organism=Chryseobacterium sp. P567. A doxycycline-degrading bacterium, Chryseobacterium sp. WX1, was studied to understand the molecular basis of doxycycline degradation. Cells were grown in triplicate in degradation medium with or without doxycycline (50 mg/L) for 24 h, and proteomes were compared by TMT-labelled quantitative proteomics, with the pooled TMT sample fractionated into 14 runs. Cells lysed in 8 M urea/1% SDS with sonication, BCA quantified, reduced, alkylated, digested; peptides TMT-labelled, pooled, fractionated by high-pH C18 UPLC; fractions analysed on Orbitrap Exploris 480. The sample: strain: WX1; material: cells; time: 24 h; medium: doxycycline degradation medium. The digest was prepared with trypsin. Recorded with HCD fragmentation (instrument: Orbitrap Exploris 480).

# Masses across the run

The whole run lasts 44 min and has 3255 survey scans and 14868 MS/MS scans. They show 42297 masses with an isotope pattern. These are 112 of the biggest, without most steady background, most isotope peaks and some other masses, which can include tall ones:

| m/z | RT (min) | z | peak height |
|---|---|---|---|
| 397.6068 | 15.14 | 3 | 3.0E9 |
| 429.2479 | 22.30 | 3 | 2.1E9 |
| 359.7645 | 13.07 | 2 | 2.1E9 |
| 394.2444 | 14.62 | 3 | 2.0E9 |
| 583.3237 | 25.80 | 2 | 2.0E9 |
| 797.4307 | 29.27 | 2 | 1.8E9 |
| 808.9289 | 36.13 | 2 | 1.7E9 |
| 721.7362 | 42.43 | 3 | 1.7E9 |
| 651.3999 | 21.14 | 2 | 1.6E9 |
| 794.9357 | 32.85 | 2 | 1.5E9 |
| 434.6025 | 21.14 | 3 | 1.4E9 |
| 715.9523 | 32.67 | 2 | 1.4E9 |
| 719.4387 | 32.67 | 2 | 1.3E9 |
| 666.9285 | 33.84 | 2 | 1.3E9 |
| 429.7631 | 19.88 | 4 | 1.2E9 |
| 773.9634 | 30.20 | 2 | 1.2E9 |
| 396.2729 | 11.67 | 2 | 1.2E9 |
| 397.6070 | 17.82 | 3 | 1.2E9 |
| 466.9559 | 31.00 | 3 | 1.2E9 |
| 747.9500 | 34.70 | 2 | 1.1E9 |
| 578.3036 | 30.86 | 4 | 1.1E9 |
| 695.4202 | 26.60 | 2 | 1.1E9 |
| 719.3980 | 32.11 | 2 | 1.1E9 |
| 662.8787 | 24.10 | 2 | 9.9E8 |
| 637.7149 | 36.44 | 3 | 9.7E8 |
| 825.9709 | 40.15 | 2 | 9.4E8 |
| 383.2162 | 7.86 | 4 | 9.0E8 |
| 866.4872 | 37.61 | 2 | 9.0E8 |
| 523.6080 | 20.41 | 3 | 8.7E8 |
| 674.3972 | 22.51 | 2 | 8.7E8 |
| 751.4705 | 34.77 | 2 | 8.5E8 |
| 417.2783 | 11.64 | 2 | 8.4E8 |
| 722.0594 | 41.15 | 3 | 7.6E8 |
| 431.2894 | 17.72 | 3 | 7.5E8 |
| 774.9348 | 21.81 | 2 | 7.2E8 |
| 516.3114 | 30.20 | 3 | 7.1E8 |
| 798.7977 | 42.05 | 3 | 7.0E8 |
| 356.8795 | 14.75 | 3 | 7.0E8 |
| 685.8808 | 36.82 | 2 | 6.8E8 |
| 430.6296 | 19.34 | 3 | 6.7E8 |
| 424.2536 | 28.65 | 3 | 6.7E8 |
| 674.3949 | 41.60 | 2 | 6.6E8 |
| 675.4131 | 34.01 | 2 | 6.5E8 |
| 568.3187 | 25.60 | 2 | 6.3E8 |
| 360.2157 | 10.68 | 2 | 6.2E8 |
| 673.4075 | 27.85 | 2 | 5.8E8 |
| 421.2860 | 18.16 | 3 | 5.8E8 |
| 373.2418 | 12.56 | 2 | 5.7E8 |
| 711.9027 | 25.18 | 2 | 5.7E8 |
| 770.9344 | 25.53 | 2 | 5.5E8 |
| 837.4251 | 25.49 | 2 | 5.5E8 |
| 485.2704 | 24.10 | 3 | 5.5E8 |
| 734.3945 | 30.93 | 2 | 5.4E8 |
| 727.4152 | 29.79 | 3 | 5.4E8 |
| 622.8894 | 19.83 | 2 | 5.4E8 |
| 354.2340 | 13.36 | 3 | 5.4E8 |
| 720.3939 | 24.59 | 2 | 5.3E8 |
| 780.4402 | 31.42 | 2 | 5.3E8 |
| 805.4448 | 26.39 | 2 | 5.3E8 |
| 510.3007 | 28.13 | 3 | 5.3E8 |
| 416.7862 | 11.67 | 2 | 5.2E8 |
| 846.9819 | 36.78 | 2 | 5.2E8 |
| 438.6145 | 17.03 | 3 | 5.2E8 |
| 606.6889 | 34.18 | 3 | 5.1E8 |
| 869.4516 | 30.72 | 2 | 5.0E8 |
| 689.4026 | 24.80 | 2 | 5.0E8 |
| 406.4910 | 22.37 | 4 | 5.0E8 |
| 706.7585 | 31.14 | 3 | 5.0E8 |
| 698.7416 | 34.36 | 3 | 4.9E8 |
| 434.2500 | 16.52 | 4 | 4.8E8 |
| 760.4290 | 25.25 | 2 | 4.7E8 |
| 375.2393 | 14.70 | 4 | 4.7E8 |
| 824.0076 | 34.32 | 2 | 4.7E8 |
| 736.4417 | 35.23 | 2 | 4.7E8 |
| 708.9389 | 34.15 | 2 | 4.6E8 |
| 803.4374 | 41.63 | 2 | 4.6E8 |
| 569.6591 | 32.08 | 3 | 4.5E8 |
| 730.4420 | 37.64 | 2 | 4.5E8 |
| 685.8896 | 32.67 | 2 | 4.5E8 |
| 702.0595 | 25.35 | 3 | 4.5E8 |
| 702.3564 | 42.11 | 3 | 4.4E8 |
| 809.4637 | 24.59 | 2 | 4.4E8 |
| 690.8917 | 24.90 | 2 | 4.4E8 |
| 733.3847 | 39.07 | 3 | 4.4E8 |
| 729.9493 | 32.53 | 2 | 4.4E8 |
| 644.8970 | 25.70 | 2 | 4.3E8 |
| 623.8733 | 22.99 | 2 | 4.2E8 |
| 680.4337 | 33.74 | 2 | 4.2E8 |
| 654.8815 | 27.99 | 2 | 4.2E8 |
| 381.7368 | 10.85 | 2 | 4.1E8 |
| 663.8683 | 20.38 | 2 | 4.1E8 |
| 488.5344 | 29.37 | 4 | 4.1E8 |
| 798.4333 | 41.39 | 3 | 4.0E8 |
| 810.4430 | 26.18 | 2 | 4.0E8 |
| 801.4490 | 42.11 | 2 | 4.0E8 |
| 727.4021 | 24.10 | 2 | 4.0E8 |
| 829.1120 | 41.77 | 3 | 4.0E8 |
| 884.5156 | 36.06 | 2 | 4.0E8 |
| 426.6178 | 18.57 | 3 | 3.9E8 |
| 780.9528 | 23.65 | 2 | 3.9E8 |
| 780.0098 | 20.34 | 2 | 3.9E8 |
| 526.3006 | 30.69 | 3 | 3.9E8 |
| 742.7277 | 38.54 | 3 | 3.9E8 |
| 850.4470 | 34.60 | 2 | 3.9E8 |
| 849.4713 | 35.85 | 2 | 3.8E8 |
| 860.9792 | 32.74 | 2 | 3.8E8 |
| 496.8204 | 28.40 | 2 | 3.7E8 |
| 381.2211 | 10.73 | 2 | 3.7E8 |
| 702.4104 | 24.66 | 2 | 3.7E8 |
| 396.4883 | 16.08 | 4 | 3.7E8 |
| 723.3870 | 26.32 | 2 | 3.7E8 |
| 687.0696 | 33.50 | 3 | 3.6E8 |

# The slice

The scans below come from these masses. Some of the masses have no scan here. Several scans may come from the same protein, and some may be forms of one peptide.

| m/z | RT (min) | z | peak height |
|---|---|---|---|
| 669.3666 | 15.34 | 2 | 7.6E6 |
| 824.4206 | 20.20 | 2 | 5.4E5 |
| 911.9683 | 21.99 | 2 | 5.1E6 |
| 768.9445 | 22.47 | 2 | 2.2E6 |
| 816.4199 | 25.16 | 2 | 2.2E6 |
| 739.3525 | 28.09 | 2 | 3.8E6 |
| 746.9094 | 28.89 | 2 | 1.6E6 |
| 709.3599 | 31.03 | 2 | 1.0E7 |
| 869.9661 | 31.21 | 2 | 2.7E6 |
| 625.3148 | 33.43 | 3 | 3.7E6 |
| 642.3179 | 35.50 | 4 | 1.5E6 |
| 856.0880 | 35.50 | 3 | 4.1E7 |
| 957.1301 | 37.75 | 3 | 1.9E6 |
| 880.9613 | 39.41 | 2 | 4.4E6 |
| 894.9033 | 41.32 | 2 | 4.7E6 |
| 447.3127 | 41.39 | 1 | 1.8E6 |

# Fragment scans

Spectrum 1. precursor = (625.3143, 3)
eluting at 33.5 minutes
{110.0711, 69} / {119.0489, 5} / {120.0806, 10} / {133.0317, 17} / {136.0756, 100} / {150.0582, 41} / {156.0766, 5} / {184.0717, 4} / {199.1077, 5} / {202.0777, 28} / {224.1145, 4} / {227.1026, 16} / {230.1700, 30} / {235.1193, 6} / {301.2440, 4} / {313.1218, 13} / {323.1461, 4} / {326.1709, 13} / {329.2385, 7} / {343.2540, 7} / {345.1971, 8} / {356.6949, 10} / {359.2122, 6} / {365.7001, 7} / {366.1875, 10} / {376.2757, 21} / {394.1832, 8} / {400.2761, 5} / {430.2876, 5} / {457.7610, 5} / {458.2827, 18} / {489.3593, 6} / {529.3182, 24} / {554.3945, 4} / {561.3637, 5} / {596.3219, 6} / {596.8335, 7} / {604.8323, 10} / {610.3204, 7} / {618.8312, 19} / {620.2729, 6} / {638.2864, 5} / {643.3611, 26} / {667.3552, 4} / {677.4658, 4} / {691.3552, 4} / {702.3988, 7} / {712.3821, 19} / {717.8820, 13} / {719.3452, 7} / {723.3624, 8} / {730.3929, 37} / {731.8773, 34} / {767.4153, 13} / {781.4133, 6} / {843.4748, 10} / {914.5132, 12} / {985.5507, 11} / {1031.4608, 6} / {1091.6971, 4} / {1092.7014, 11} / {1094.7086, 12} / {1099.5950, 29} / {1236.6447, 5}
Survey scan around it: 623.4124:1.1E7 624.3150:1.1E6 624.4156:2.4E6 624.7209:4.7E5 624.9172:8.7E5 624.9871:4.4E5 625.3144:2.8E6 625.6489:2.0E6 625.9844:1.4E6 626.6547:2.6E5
Interpreted peaks: 110.0711: immonium H, 136.0756: immonium Y, 150.0582: y1, 199.1077: internal PE-CO, 227.1026: internal PE, 230.1700: intact tag, 235.1193: internal HP, 313.1218: y2, 323.1461: internal ANH, 326.1709: internal PEV, 345.1971: b1, 394.1832: internal AANH, 430.2876: a2, 458.2827: b2, 529.3182: b3, 610.3204: b10-NH3 2+, 618.8312: b10 2+, 620.2729: y5-H2O, 638.2864: y5, 643.3611: b4, 667.3552: b11 2+, 702.3988: a5, 712.3821: b5-H2O, 723.3624: b12-NH3 2+, 730.3929: b5, 731.8773: b12 2+, 781.4133: b13 2+, 843.4748: b6, 914.5132: b7, 985.5507: b8, 1031.4608: y9, 1099.5950: b9, 1236.6447: b10
Match: [+229.1629]-DIANSIAANHPEVYM - secure, 99%
From: Transcription termination factor Rho (rho, A0AAD0YY88, Chryseobacterium indologenes)

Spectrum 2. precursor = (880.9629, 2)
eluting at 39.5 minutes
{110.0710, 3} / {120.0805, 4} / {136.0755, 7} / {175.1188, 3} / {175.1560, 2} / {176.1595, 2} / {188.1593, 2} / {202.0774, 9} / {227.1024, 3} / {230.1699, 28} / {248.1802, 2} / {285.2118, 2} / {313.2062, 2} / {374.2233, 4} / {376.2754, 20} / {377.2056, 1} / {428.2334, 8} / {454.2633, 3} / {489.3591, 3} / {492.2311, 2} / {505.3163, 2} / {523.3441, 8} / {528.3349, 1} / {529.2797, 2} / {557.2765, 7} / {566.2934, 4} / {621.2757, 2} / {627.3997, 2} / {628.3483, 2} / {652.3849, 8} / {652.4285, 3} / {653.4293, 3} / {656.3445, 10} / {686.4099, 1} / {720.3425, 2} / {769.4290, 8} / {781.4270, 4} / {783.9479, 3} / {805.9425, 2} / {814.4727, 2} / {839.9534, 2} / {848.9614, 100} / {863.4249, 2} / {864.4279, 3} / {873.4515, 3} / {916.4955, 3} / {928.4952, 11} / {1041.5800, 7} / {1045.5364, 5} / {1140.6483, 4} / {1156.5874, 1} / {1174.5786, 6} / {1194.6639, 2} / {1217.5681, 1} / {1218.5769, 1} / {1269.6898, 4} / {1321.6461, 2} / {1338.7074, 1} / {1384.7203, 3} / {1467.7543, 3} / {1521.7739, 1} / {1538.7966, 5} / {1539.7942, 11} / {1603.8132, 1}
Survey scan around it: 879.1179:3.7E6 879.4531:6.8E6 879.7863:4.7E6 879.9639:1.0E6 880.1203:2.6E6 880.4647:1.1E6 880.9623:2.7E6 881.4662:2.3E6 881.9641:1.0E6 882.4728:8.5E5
Interpreted peaks: 120.0805: immonium F, 230.1699: intact tag, 376.2754: y1, 377.2056: b1, 428.2334: b2-CH4SO, 492.2311: b2, 523.3441: y2, 557.2765: b3-CH4SO, 621.2757: b3, 652.3849: y3, 656.3445: b4-CH4SO, 720.3425: b4, 769.4290: b5-CH4SO, 781.4270: y4, 848.9614: prec-CH4SO 2+, 916.4955: b6-CH4SO, 928.4952: y5, 1041.5800: y6, 1045.5364: b7-CH4SO, 1140.6483: y7, 1174.5786: b8-CH4SO, 1269.6898: y8, 1321.6461: b9-CH4SO, 1384.7203: y9
Match: [+229.1629]-M[+15.9949]DEVIFEEFK[+229.1629] - secure, 99%
From: Transcription termination factor Rho (rho, A0AAD0YY88, Chryseobacterium indologenes)

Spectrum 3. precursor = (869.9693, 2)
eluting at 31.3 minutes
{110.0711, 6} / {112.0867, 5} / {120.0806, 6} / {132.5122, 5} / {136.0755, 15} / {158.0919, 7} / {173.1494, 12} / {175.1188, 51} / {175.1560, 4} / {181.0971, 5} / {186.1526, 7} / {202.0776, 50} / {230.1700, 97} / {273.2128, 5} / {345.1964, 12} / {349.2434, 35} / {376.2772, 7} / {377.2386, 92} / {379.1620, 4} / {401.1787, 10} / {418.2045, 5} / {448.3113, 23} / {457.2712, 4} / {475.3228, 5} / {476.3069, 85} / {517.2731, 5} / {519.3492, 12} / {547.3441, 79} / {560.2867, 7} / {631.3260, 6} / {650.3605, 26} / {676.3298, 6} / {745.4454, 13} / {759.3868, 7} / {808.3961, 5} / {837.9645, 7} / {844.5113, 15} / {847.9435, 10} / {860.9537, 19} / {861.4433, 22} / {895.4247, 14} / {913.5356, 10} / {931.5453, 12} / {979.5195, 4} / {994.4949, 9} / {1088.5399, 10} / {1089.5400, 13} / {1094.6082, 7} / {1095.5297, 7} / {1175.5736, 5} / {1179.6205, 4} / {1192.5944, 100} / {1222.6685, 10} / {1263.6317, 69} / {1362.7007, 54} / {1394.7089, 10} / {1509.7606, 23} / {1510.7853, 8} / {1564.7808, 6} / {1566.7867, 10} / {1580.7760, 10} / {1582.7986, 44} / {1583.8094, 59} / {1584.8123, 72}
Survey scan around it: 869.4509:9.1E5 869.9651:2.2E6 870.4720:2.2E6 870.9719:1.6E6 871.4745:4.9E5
Interpreted peaks: 112.0867: immonium R-NH3, 120.0806: immonium F, 136.0755: immonium Y, 158.0919: y1-NH3, 175.1188: y1, 230.1700: intact tag, 349.2434: a1, 377.2386: b1, 379.1620: internal SYQ, 401.1787: y3-NH3, 418.2045: y3, 448.3113: a2, 476.3069: b2, 517.2731: y4, 519.3492: a3, 547.3441: b3, 676.3298: internal PTVSYQ, 745.4454: b5, 808.3961: y6, 844.5113: b6, 895.4247: y7, 913.5356: b7-H2O, 931.5453: b7, 994.4949: y8, 1094.6082: b8, 1175.5736: y10-NH3, 1192.5944: y10, 1222.6685: b9, 1263.6317: y11, 1362.7007: y12
Match: [+229.1629]-FVAPTVSYQVNER - secure, 99%
From: TonB-dependent siderophore receptor (EU348_10515, A0A411DMP3, Chryseobacterium indologenes)

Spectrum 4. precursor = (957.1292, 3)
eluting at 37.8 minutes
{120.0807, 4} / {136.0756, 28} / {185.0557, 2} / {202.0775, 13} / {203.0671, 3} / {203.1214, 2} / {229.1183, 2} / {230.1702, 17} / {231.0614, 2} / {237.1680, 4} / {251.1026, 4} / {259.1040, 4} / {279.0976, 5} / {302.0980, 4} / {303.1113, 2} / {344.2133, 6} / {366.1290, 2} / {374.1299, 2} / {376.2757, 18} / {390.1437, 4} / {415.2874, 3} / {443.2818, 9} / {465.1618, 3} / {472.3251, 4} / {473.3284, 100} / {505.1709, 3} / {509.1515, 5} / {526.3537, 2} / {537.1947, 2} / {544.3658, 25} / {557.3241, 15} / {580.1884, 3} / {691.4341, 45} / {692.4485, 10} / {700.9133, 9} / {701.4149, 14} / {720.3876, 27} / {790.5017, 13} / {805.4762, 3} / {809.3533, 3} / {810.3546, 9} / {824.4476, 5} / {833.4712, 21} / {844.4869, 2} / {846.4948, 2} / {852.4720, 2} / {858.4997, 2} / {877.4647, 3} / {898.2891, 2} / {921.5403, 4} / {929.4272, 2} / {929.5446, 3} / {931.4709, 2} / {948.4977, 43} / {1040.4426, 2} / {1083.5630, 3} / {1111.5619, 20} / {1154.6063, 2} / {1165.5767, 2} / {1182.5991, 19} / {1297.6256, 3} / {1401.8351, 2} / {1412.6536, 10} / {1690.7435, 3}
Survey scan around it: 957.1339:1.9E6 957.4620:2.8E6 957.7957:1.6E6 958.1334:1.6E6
Interpreted peaks: 120.0807: immonium F, 136.0756: immonium Y, 185.0557: internal DS-H2O, 203.0671: internal DS, 229.1183: internal ID, 230.1702: intact tag, 231.0614: internal N[+0.9840]D, 237.1680: y2 2+, 251.1026: internal DY-CO, 259.1040: internal SGN, 279.0976: internal DY, 302.0980: internal AN[+0.9840]D, 303.1113: internal GNM, 344.2133: b1, 366.1290: internal YDS, 374.1299: internal DSGN, 376.2757: y1, 390.1437: internal SGNM, 415.2874: a2, 443.2818: b2, 465.1618: internal DYAN[+0.9840], 473.3284: y2, 509.1515: internal N[+0.9840]DYD, 526.3537: y3-H2O, 544.3658: y3, 557.3241: b3, 691.4341: y4, 720.3876: b4, 790.5017: y5, 805.4762: a5, 833.4712: b5, 921.5403: y6, 931.4709: b6-NH3, 948.4977: b6, 1083.5630: a7, 1111.5619: b7, 1154.6063: a8, 1165.5767: b8-NH3, 1182.5991: b8, 1297.6256: b9, 1412.6536: b10, 1690.7435: b12
Match: [+229.1629]-NVNYIDYAN[+0.9840]DYDSGNMVFAPK[+229.1629] - secure, 99%
From: Carboxypeptidase regulatory-like domain-containing protein (EU348_17620, A0A411DRC8, Chryseobacterium indologenes)

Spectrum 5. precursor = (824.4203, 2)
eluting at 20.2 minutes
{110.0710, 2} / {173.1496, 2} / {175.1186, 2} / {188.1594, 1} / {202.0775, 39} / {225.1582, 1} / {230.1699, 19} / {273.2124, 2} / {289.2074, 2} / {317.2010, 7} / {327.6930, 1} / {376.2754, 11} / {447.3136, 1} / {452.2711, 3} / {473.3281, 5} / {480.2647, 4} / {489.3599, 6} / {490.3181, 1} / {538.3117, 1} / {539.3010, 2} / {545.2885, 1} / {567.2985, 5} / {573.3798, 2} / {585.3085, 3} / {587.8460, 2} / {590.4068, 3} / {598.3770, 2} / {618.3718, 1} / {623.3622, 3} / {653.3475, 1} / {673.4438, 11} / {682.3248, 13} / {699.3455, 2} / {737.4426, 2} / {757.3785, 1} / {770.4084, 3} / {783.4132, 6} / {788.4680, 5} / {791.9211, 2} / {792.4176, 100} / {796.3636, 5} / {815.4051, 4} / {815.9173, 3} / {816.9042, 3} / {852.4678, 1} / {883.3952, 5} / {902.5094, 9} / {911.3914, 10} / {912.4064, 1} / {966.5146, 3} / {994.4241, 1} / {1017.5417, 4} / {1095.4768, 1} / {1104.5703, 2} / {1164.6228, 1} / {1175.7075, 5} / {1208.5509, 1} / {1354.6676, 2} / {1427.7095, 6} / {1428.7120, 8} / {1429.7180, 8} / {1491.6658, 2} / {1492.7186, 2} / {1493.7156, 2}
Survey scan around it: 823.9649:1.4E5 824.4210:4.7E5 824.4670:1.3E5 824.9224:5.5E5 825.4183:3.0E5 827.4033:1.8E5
Interpreted peaks: 230.1699: intact tag, 289.2074: a1, 317.2010: b1, 376.2754: y1, 452.2711: a2, 480.2647: b2, 489.3599: y2, 539.3010: a3, 567.2985: b3, 573.3798: y3-NH3, 590.4068: y3, 673.4438: y4-CH4SO, 682.3248: b4, 737.4426: y4, 788.4680: y5-CH4SO, 792.4176: prec-CH4SO 2+, 796.3636: b5, 815.4051: prec-H2O 2+, 852.4678: y5, 883.3952: a6, 902.5094: y6-CH4SO, 911.3914: b6, 966.5146: y6, 994.4241: b7-CH4SO, 1017.5417: y7-CH4SO, 1095.4768: b8-CH4SO, 1104.5703: y8-CH4SO
Match: [+229.1629]-SYSN[+0.9840]NDM[+15.9949]TLK[+229.1629] - secure, 99%
From: TonB-dependent siderophore receptor (EU348_10515, A0A411DMP3, Chryseobacterium indologenes)

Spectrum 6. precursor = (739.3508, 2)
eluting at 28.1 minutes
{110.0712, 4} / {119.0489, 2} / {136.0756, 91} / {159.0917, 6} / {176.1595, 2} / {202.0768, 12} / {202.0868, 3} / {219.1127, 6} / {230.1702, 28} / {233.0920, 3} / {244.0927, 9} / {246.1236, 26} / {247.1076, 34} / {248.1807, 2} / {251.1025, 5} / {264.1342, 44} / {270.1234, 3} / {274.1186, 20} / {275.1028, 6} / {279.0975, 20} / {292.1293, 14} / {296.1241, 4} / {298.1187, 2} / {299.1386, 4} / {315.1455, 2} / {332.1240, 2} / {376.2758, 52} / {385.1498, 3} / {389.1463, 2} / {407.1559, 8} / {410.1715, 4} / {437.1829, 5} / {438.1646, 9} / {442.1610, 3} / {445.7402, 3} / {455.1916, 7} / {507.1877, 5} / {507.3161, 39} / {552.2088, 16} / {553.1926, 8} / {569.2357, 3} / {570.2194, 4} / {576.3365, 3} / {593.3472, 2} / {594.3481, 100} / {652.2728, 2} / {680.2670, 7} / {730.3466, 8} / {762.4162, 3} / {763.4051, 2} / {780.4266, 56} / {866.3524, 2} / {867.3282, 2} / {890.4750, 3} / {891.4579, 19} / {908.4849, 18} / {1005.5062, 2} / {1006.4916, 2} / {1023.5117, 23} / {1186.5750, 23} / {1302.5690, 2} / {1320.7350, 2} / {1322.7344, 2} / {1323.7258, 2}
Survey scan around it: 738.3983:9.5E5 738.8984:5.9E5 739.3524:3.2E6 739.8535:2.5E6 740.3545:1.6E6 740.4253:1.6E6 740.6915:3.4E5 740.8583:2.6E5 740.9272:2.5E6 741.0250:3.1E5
Interpreted peaks: 136.0756: immonium Y, 159.0917: immonium W, 230.1702: intact tag, 244.0927: internal DQ, 251.1025: internal YD-CO, 264.1342: a2, 274.1186: b2-H2O, 275.1028: b2-NH3, 279.0975: internal YD, 292.1293: b2, 315.1455: internal QW, 376.2758: y1, 407.1559: internal YDQ, 437.1829: b3-H2O, 438.1646: b3-NH3, 442.1610: internal YYD, 445.7402: y5-H2O 2+, 455.1916: b3, 507.3161: y2, 552.2088: b4-H2O, 553.1926: b4-NH3, 570.2194: b4, 576.3365: y3-H2O, 594.3481: y3, 680.2670: b5-H2O, 730.3466: prec-H2O 2+, 762.4162: y4-H2O, 763.4051: y4-NH3, 780.4266: y4, 866.3524: b6-H2O, 867.3282: b6-NH3, 890.4750: y5-H2O, 891.4579: y5-NH3, 908.4849: y5, 1005.5062: y6-H2O, 1006.4916: y6-NH3, 1023.5117: y6, 1186.5750: y7
Match: QYYDQWSMK[+229.1629] - secure, 99%
From: M1 family peptidase (EU348_18070, A0A411DRJ7, Chryseobacterium indologenes)

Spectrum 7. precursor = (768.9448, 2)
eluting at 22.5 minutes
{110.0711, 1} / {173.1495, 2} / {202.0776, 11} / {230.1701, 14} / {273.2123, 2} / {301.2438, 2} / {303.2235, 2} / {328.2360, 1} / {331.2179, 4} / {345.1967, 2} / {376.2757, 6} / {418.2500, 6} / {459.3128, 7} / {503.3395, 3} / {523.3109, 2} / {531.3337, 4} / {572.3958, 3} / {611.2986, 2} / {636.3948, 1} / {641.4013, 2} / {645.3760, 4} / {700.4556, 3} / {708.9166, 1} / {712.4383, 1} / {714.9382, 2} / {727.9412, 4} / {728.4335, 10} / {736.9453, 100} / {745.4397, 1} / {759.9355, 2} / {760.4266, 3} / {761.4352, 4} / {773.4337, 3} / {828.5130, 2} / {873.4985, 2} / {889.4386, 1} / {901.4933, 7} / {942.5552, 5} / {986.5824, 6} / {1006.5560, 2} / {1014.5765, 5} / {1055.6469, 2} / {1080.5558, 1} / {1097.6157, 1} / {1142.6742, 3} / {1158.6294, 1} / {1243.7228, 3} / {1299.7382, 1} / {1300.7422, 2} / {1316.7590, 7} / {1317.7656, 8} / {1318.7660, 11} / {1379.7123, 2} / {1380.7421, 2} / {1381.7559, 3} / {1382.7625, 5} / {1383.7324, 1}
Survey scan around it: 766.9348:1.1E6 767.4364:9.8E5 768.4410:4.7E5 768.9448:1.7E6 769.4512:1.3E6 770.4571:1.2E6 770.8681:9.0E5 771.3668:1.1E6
Interpreted peaks: 230.1701: intact tag, 303.2235: a1, 331.2179: b1, 376.2757: y1, 418.2500: b2, 459.3128: y2-CH4SO, 503.3395: a3, 523.3109: y2, 531.3337: b3, 572.3958: y3-CH4SO, 636.3948: y3, 645.3760: b4, 700.4556: y4-CH4SO, 736.9453: prec-CH4SO 2+, 745.4397: a5, 759.9355: prec-H2O 2+, 760.4266: prec-NH3 2+, 773.4337: b5, 828.5130: y5-CH4SO, 873.4985: a6, 901.4933: b6, 942.5552: y6-CH4SO, 986.5824: a7, 1006.5560: y6, 1014.5765: b7, 1055.6469: y7-CH4SO, 1097.6157: b8-CH4SO, 1142.6742: y8-CH4SO
Match: [+229.1629]-TSINQQIM[+15.9949]K[+229.1629] - secure, 99%
From: TonB-dependent siderophore receptor (EU348_10515, A0A411DMP3, Chryseobacterium indologenes)

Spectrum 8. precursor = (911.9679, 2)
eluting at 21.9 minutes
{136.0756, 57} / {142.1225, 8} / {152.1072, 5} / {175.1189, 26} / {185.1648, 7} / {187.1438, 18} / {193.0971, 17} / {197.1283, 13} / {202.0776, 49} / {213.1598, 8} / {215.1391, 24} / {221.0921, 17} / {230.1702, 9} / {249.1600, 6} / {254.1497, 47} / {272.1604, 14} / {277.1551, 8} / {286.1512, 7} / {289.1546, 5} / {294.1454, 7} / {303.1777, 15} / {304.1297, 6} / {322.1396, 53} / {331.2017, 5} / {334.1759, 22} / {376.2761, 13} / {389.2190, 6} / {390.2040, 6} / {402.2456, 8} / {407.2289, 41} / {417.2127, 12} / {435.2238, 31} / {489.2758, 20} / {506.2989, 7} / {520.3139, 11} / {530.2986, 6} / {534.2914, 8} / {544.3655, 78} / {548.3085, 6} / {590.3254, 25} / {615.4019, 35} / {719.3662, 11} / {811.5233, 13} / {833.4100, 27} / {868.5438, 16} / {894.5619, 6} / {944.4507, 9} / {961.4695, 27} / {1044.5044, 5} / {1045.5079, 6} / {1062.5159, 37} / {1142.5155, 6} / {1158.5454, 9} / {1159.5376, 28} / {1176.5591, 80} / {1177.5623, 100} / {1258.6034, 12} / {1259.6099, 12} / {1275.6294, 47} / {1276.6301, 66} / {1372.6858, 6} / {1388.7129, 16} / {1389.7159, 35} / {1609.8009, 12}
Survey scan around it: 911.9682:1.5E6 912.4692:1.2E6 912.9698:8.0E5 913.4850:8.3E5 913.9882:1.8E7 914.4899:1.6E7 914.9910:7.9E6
Interpreted peaks: 136.0756: immonium Y, 175.1189: y1, 185.1648: internal LV-CO, 187.1438: a2, 193.0971: internal GY-CO, 197.1283: b2-H2O, 213.1598: internal LV, 215.1391: b2, 221.0921: internal GY, 249.1600: internal YL-CO, 254.1497: b3-H2O, 272.1604: b3, 277.1551: internal YL, 286.1512: y2-NH3, 303.1777: y2, 304.1297: internal TGY-H2O, 322.1396: internal TGY, 334.1759: internal GYL, 402.2456: y3, 407.2289: a4, 417.2127: b4-H2O, 435.2238: b4, 489.2758: y4, 520.3139: a5, 530.2986: b5-H2O, 548.3085: b5, 590.3254: y5, 719.3662: y6, 833.4100: y7, 944.4507: y8-NH3, 961.4695: y8, 1044.5044: y9-H2O, 1045.5079: y9-H2O iso1, 1062.5159: y9, 1158.5454: y10-H2O, 1159.5376: y10-NH3, 1176.5591: y10, 1177.5623: y10 iso1, 1258.6034: y11-NH3, 1259.6099: y11-NH3 iso1, 1275.6294: y11, 1276.6301: y11 iso1, 1388.7129: y12
Match: LTGYLVNTQNETSVQR - secure, 99%
From: Carboxypeptidase regulatory-like domain-containing protein (EU348_17620, A0A411DRC8, Chryseobacterium indologenes)

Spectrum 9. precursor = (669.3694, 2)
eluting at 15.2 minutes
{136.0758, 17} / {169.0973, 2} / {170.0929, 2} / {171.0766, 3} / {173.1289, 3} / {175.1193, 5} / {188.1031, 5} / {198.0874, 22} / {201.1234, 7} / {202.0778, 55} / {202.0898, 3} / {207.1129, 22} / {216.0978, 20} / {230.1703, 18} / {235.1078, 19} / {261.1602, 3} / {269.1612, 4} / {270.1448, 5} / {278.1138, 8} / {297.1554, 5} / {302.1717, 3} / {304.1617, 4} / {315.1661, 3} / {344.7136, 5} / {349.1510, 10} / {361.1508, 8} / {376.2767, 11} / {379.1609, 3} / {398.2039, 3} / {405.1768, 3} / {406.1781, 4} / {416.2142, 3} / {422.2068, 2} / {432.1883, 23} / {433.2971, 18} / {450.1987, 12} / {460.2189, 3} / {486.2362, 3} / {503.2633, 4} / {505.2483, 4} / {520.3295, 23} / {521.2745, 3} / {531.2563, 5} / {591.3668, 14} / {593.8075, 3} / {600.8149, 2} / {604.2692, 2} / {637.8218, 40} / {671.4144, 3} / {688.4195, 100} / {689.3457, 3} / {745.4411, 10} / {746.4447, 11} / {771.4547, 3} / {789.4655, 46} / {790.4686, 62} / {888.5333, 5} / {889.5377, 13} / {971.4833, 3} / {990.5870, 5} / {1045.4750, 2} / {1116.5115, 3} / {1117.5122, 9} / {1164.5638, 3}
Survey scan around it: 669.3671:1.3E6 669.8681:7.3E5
Interpreted peaks: 136.0758: immonium Y, 169.0973: internal PA, 173.1289: internal TV-CO, 188.1031: internal NT-CO, 198.0874: internal NT-H2O, 201.1234: internal TV, 207.1129: a2, 216.0978: internal NT, 230.1703: intact tag, 235.1078: b2, 270.1448: internal TPA, 278.1138: internal YN, 297.1554: internal NTV-H2O, 302.1717: internal TVT, 315.1661: internal NTV, 344.7136: y5 2+, 349.1510: b3, 361.1508: internal YNT-H2O, 376.2767: y1, 379.1609: internal YNT, 416.2142: internal NTVT, 422.2068: a4, 432.1883: b4-H2O, 433.2971: y2, 450.1987: b4, 520.3295: y3, 531.2563: b5-H2O, 591.3668: y4, 688.4195: y5, 771.4547: y6-H2O, 789.4655: y6, 888.5333: y7
Match: AYNTVTPASGK[+229.1629] - secure, 99%
From: Transcription termination factor Rho (rho, A0AAD0YY88, Chryseobacterium indologenes)

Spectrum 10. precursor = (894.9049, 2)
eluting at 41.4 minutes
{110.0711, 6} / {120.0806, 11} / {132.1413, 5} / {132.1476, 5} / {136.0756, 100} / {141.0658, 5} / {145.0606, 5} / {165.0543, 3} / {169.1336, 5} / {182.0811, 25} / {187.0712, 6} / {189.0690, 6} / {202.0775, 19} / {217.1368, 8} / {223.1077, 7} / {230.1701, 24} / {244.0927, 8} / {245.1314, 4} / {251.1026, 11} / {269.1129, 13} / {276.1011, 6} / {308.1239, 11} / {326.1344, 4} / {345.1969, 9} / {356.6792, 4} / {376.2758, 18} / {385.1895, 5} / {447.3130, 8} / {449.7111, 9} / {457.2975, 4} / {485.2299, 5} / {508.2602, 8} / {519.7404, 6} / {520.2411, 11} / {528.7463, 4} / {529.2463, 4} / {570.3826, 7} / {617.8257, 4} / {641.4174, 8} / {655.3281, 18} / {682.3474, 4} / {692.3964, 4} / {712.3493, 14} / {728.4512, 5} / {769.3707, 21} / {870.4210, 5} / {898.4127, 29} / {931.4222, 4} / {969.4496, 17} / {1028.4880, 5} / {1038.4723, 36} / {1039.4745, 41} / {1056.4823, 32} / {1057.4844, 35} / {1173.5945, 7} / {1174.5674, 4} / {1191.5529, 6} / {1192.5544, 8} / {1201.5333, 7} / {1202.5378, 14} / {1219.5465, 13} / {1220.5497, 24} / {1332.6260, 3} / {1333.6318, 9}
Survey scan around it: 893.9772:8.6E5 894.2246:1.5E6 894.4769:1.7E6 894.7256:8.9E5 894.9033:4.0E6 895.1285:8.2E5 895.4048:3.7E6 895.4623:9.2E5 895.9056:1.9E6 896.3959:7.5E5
Interpreted peaks: 120.0806: immonium F, 136.0756: immonium Y, 145.0606: internal GS, 182.0811: y1, 187.0712: internal GE, 189.0690: internal MG, 217.1368: internal LM-CO, 230.1701: intact tag, 244.0927: internal GGE, 245.1314: internal LM, 251.1026: y2-H2O, 269.1129: y2, 276.1011: internal MGS, 308.1239: y3-H2O, 326.1344: y3, 345.1969: b1, 508.2602: b2, 655.3281: b3, 712.3493: b4, 769.3707: b5, 870.4210: a6, 898.4127: b6, 969.4496: b7, 1028.4880: a8, 1038.4723: b8-H2O, 1039.4745: b8-H2O iso1, 1056.4823: b8, 1057.4844: b8 iso1, 1191.5529: a9, 1192.5544: a9 iso1, 1201.5333: b9-H2O, 1219.5465: b9, 1332.6260: b10
Match: [+229.1629]-DYFGGEASYLMGSY - secure, 99%
From: TonB-dependent siderophore receptor (EU348_10515, A0A411DMP3, Chryseobacterium indologenes)

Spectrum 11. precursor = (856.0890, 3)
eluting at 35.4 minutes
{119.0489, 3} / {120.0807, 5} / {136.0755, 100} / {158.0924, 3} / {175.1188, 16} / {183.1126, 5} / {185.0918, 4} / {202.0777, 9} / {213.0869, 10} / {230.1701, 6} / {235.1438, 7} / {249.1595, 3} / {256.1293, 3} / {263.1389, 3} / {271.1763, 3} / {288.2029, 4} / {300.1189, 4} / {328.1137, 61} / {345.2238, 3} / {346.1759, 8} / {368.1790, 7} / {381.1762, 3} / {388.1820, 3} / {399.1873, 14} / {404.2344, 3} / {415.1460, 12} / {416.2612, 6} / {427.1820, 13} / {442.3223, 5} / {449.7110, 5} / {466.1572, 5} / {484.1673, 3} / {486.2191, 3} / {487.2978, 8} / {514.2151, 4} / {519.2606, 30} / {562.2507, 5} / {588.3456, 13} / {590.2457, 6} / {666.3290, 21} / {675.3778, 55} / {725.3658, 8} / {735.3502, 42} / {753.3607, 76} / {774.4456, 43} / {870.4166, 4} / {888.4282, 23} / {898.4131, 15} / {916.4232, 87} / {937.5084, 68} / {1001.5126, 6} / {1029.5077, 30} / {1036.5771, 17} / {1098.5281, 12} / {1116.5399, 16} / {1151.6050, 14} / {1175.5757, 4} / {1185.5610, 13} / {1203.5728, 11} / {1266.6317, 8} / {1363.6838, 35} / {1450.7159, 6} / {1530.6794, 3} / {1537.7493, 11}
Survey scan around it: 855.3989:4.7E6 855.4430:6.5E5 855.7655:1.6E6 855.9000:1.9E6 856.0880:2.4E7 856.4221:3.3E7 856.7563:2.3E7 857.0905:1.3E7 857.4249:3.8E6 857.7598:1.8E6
Interpreted peaks: 120.0807: immonium F, 136.0755: immonium Y, 158.0924: y1-NH3, 175.1188: y1, 185.0918: internal SP, 213.0869: internal PD, 230.1701: intact tag, 235.1438: internal VY-CO, 263.1389: internal VY, 271.1763: y2-NH3, 288.2029: y2, 300.1189: internal SPD, 328.1137: internal PDD, 388.1820: internal STAQ, 404.2344: b2, 415.1460: internal SPDD, 416.2612: y3, 427.1820: internal PDDV, 487.2978: y4, 519.2606: b3, 588.3456: y5, 590.2457: internal PDDVY, 666.3290: b4, 675.3778: y6, 725.3658: a5, 735.3502: b5-H2O, 753.3607: b5, 774.4456: y7, 888.4282: a6, 898.4131: b6-H2O, 916.4232: b6, 937.5084: y8, 1001.5126: a7, 1029.5077: b7, 1036.5771: y9, 1098.5281: b8-H2O, 1116.5399: b8, 1151.6050: y10, 1175.5757: a9, 1185.5610: b9-H2O, 1203.5728: b9, 1266.6317: y11, 1363.6838: y12, 1450.7159: y13, 1530.6794: b12, 1537.7493: y14
Match: [+229.1629]-SSDFSYISSPDDVYVSTAQIR - secure, 99%
From: Transcription termination factor Rho (rho, A0AAD0YY88, Chryseobacterium indologenes)

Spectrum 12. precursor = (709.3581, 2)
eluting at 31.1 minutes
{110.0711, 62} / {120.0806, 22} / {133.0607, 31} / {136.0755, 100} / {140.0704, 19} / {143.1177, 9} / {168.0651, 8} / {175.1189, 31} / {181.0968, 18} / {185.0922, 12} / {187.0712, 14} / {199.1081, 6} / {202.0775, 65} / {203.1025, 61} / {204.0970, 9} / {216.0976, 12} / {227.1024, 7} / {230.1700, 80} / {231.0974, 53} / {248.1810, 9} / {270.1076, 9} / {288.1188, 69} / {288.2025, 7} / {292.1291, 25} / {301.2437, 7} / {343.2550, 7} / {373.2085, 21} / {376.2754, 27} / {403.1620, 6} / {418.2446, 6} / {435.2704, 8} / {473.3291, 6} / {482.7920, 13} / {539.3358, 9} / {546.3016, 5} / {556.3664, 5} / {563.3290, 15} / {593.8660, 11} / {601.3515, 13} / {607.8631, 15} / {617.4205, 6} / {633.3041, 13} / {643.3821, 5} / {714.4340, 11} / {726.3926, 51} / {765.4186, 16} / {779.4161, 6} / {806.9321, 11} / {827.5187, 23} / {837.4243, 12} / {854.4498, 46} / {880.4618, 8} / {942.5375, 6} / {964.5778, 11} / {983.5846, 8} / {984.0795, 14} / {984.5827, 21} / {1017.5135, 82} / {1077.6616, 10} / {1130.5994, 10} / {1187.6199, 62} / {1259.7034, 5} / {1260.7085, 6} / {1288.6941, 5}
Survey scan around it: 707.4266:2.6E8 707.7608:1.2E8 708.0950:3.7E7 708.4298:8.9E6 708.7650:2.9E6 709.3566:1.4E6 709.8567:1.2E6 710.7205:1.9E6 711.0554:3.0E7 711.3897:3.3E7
Interpreted peaks: 120.0806: immonium F, 136.0755: immonium Y, 175.1189: y1, 187.0712: internal EG, 203.1025: a2, 231.0974: b2, 270.1076: b3-H2O, 288.1188: b3, 288.2025: y2, 292.1291: internal YQ, 418.2446: y3-NH3, 435.2704: y3, 546.3016: y4-NH3, 563.3290: y4, 726.3926: y5, 837.4243: y6-NH3, 854.4498: y6, 1017.5135: y7, 1130.5994: y8, 1187.6199: y9
Match: TEGLYQYQFIR - favoured, 70%; TEGIYQYQFIR - outside chance, 30%
From: TonB-dependent siderophore receptor (EU348_10515, A0A411DMP3, Chryseobacterium indologenes)

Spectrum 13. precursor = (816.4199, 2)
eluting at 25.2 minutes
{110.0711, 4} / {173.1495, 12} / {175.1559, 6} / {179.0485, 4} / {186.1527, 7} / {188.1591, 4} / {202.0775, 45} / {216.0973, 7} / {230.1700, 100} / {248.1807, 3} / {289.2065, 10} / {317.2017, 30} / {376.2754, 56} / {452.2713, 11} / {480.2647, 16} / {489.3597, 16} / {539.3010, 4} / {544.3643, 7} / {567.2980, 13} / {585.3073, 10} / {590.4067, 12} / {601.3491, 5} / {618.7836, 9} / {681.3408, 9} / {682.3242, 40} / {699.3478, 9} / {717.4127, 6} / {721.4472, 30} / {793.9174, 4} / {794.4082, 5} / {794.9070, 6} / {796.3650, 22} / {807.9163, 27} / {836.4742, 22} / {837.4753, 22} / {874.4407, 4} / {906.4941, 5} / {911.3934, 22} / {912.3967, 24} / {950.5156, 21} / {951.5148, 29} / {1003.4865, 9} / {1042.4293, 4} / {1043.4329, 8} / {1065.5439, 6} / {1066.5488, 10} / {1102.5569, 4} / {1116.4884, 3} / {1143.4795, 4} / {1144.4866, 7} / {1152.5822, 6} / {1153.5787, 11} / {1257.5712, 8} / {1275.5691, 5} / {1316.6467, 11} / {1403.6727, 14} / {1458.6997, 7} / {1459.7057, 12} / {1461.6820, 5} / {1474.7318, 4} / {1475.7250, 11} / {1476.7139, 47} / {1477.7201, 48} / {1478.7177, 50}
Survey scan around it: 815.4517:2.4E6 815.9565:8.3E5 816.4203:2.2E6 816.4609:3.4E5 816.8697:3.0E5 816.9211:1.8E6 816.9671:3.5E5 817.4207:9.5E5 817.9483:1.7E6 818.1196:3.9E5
Relative to scan 5, the neutral mass is about 16.00 Da lighter. The peaks in common include scan 5's b2, b3, b4, b5, b6, y1, y2 and y3. Moved by the same mass: that scan's y4 to 721.4472, y5 to 836.4742, y6 to 950.5156.
Interpreted peaks: 230.1700: intact tag, 289.2065: a1, 317.2017: b1, 376.2754: y1, 452.2713: a2, 480.2647: b2, 489.3597: y2, 539.3010: a3, 567.2980: b3, 590.4067: y3, 682.3242: b4, 721.4472: y4, 796.3650: b5, 836.4742: y5, 837.4753: y5 iso1, 911.3934: b6, 912.3967: b6 iso1, 950.5156: y6, 1042.4293: b7, 1065.5439: y7, 1143.4795: b8, 1152.5822: y8
Match: [+229.1629]-SYSN[+0.9840]NDMTLK[+229.1629] - probable, 85%; [+229.1629]-SYSNN[+0.9840]DMTLK[+229.1629] - outside chance, 10%
From: TonB-dependent siderophore receptor (EU348_10515, A0A411DMP3, Chryseobacterium indologenes)

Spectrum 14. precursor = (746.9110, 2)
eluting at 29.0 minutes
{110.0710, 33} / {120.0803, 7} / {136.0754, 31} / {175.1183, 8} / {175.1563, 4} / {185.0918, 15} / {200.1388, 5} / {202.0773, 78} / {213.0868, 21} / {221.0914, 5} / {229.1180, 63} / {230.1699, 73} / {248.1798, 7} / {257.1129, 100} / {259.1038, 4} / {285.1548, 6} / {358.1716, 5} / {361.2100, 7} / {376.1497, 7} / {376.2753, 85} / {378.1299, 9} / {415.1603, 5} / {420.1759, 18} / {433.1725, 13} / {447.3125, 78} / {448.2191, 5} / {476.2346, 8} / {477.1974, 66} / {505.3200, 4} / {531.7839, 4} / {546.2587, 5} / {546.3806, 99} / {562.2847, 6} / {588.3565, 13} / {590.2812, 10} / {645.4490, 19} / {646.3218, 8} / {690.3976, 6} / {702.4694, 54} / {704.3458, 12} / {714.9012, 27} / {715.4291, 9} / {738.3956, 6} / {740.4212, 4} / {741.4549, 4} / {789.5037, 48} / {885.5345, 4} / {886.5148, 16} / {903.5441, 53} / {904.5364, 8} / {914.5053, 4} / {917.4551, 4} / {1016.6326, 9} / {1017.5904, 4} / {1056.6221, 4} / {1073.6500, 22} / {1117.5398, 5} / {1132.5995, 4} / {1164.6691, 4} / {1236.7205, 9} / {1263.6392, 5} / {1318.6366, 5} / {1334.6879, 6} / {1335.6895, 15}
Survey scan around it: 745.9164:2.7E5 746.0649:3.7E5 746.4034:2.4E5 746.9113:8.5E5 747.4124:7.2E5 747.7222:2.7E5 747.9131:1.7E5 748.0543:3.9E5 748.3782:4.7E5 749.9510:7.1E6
Interpreted peaks: 230.1699: intact tag, 361.2100: b1, 376.2753: y1, 476.2346: b2, 505.3200: y2, 690.3976: y4, 704.3458: b4, 738.3956: prec-NH3 2+, 917.4551: b6, 1017.5904: y7, 1117.5398: b8, 1132.5995: y8
Match: [+229.1629]-MDIDVNAEK[+229.1629] - probable, 90%
From: M1 family peptidase (EU348_18070, A0A411DRJ7, Chryseobacterium indologenes)

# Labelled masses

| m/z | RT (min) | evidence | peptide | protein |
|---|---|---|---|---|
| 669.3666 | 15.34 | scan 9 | AYNTVTPASGK[+229.1629] | rho |
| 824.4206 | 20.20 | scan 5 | [+229.1629]-SYSN[+0.9840]NDM[+15.9949]TLK[+229.1629] | TonB-dependent siderophore receptor (A0A411DMP3) |
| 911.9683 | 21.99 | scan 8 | LTGYLVNTQNETSVQR | Carboxypeptidase regulatory-like domain-containing protein (A0A411DRC8) |
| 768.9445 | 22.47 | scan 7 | [+229.1629]-TSINQQIM[+15.9949]K[+229.1629] | TonB-dependent siderophore receptor (A0A411DMP3) |
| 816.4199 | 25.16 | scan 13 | [+229.1629]-SYSN[+0.9840]NDMTLK[+229.1629] (site uncertain) | TonB-dependent siderophore receptor (A0A411DMP3) |
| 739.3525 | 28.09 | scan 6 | QYYDQWSMK[+229.1629] | M1 family peptidase (A0A411DRJ7) |
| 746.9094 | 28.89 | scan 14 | [+229.1629]-MDIDVNAEK[+229.1629] | M1 family peptidase (A0A411DRJ7) |
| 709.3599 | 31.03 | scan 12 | TEGLYQYQFIR (I or L uncertain) | TonB-dependent siderophore receptor (A0A411DMP3) |
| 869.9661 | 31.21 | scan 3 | [+229.1629]-FVAPTVSYQVNER | TonB-dependent siderophore receptor (A0A411DMP3) |
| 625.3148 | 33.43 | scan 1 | [+229.1629]-DIANSIAANHPEVYM | rho |
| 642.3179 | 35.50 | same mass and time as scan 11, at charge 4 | [+229.1629]-SSDFSYISSPDDVYVSTAQIR | rho |
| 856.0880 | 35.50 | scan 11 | [+229.1629]-SSDFSYISSPDDVYVSTAQIR | rho |
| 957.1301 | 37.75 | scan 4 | [+229.1629]-NVNYIDYAN[+0.9840]DYDSGNMVFAPK[+229.1629] | Carboxypeptidase regulatory-like domain-containing protein (A0A411DRC8) |
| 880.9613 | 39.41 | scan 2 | [+229.1629]-M[+15.9949]DEVIFEEFK[+229.1629] | rho |
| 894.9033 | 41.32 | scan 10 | [+229.1629]-DYFGGEASYLMGSY | TonB-dependent siderophore receptor (A0A411DMP3) |
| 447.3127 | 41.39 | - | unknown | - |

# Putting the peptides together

- Scans 1, 2, 9 and 11: 4 peptides of Transcription termination factor Rho (rho, A0AAD0YY88, Chryseobacterium indologenes). These scans cover residues 258-278, 378-392, 461-471 and 515-524 of its 606 residues.
- Scans 3, 5, 7, 10, 12 and 13: 5 peptides of TonB-dependent siderophore receptor (EU348_10515, A0A411DMP3, Chryseobacterium indologenes). These scans cover residues 145-153, 250-263, 306-318, 361-370 and 401-411 of its 822 residues.
- Scans 4 and 8: 2 peptides of Carboxypeptidase regulatory-like domain-containing protein (EU348_17620, A0A411DRC8, Chryseobacterium indologenes). These scans cover residues 679-694 and 921-941 of its 958 residues.
- Scans 6 and 14: 2 peptides of M1 family peptidase (EU348_18070, A0A411DRJ7, Chryseobacterium indologenes). These scans cover residues 32-40 and 462-470 of its 612 residues.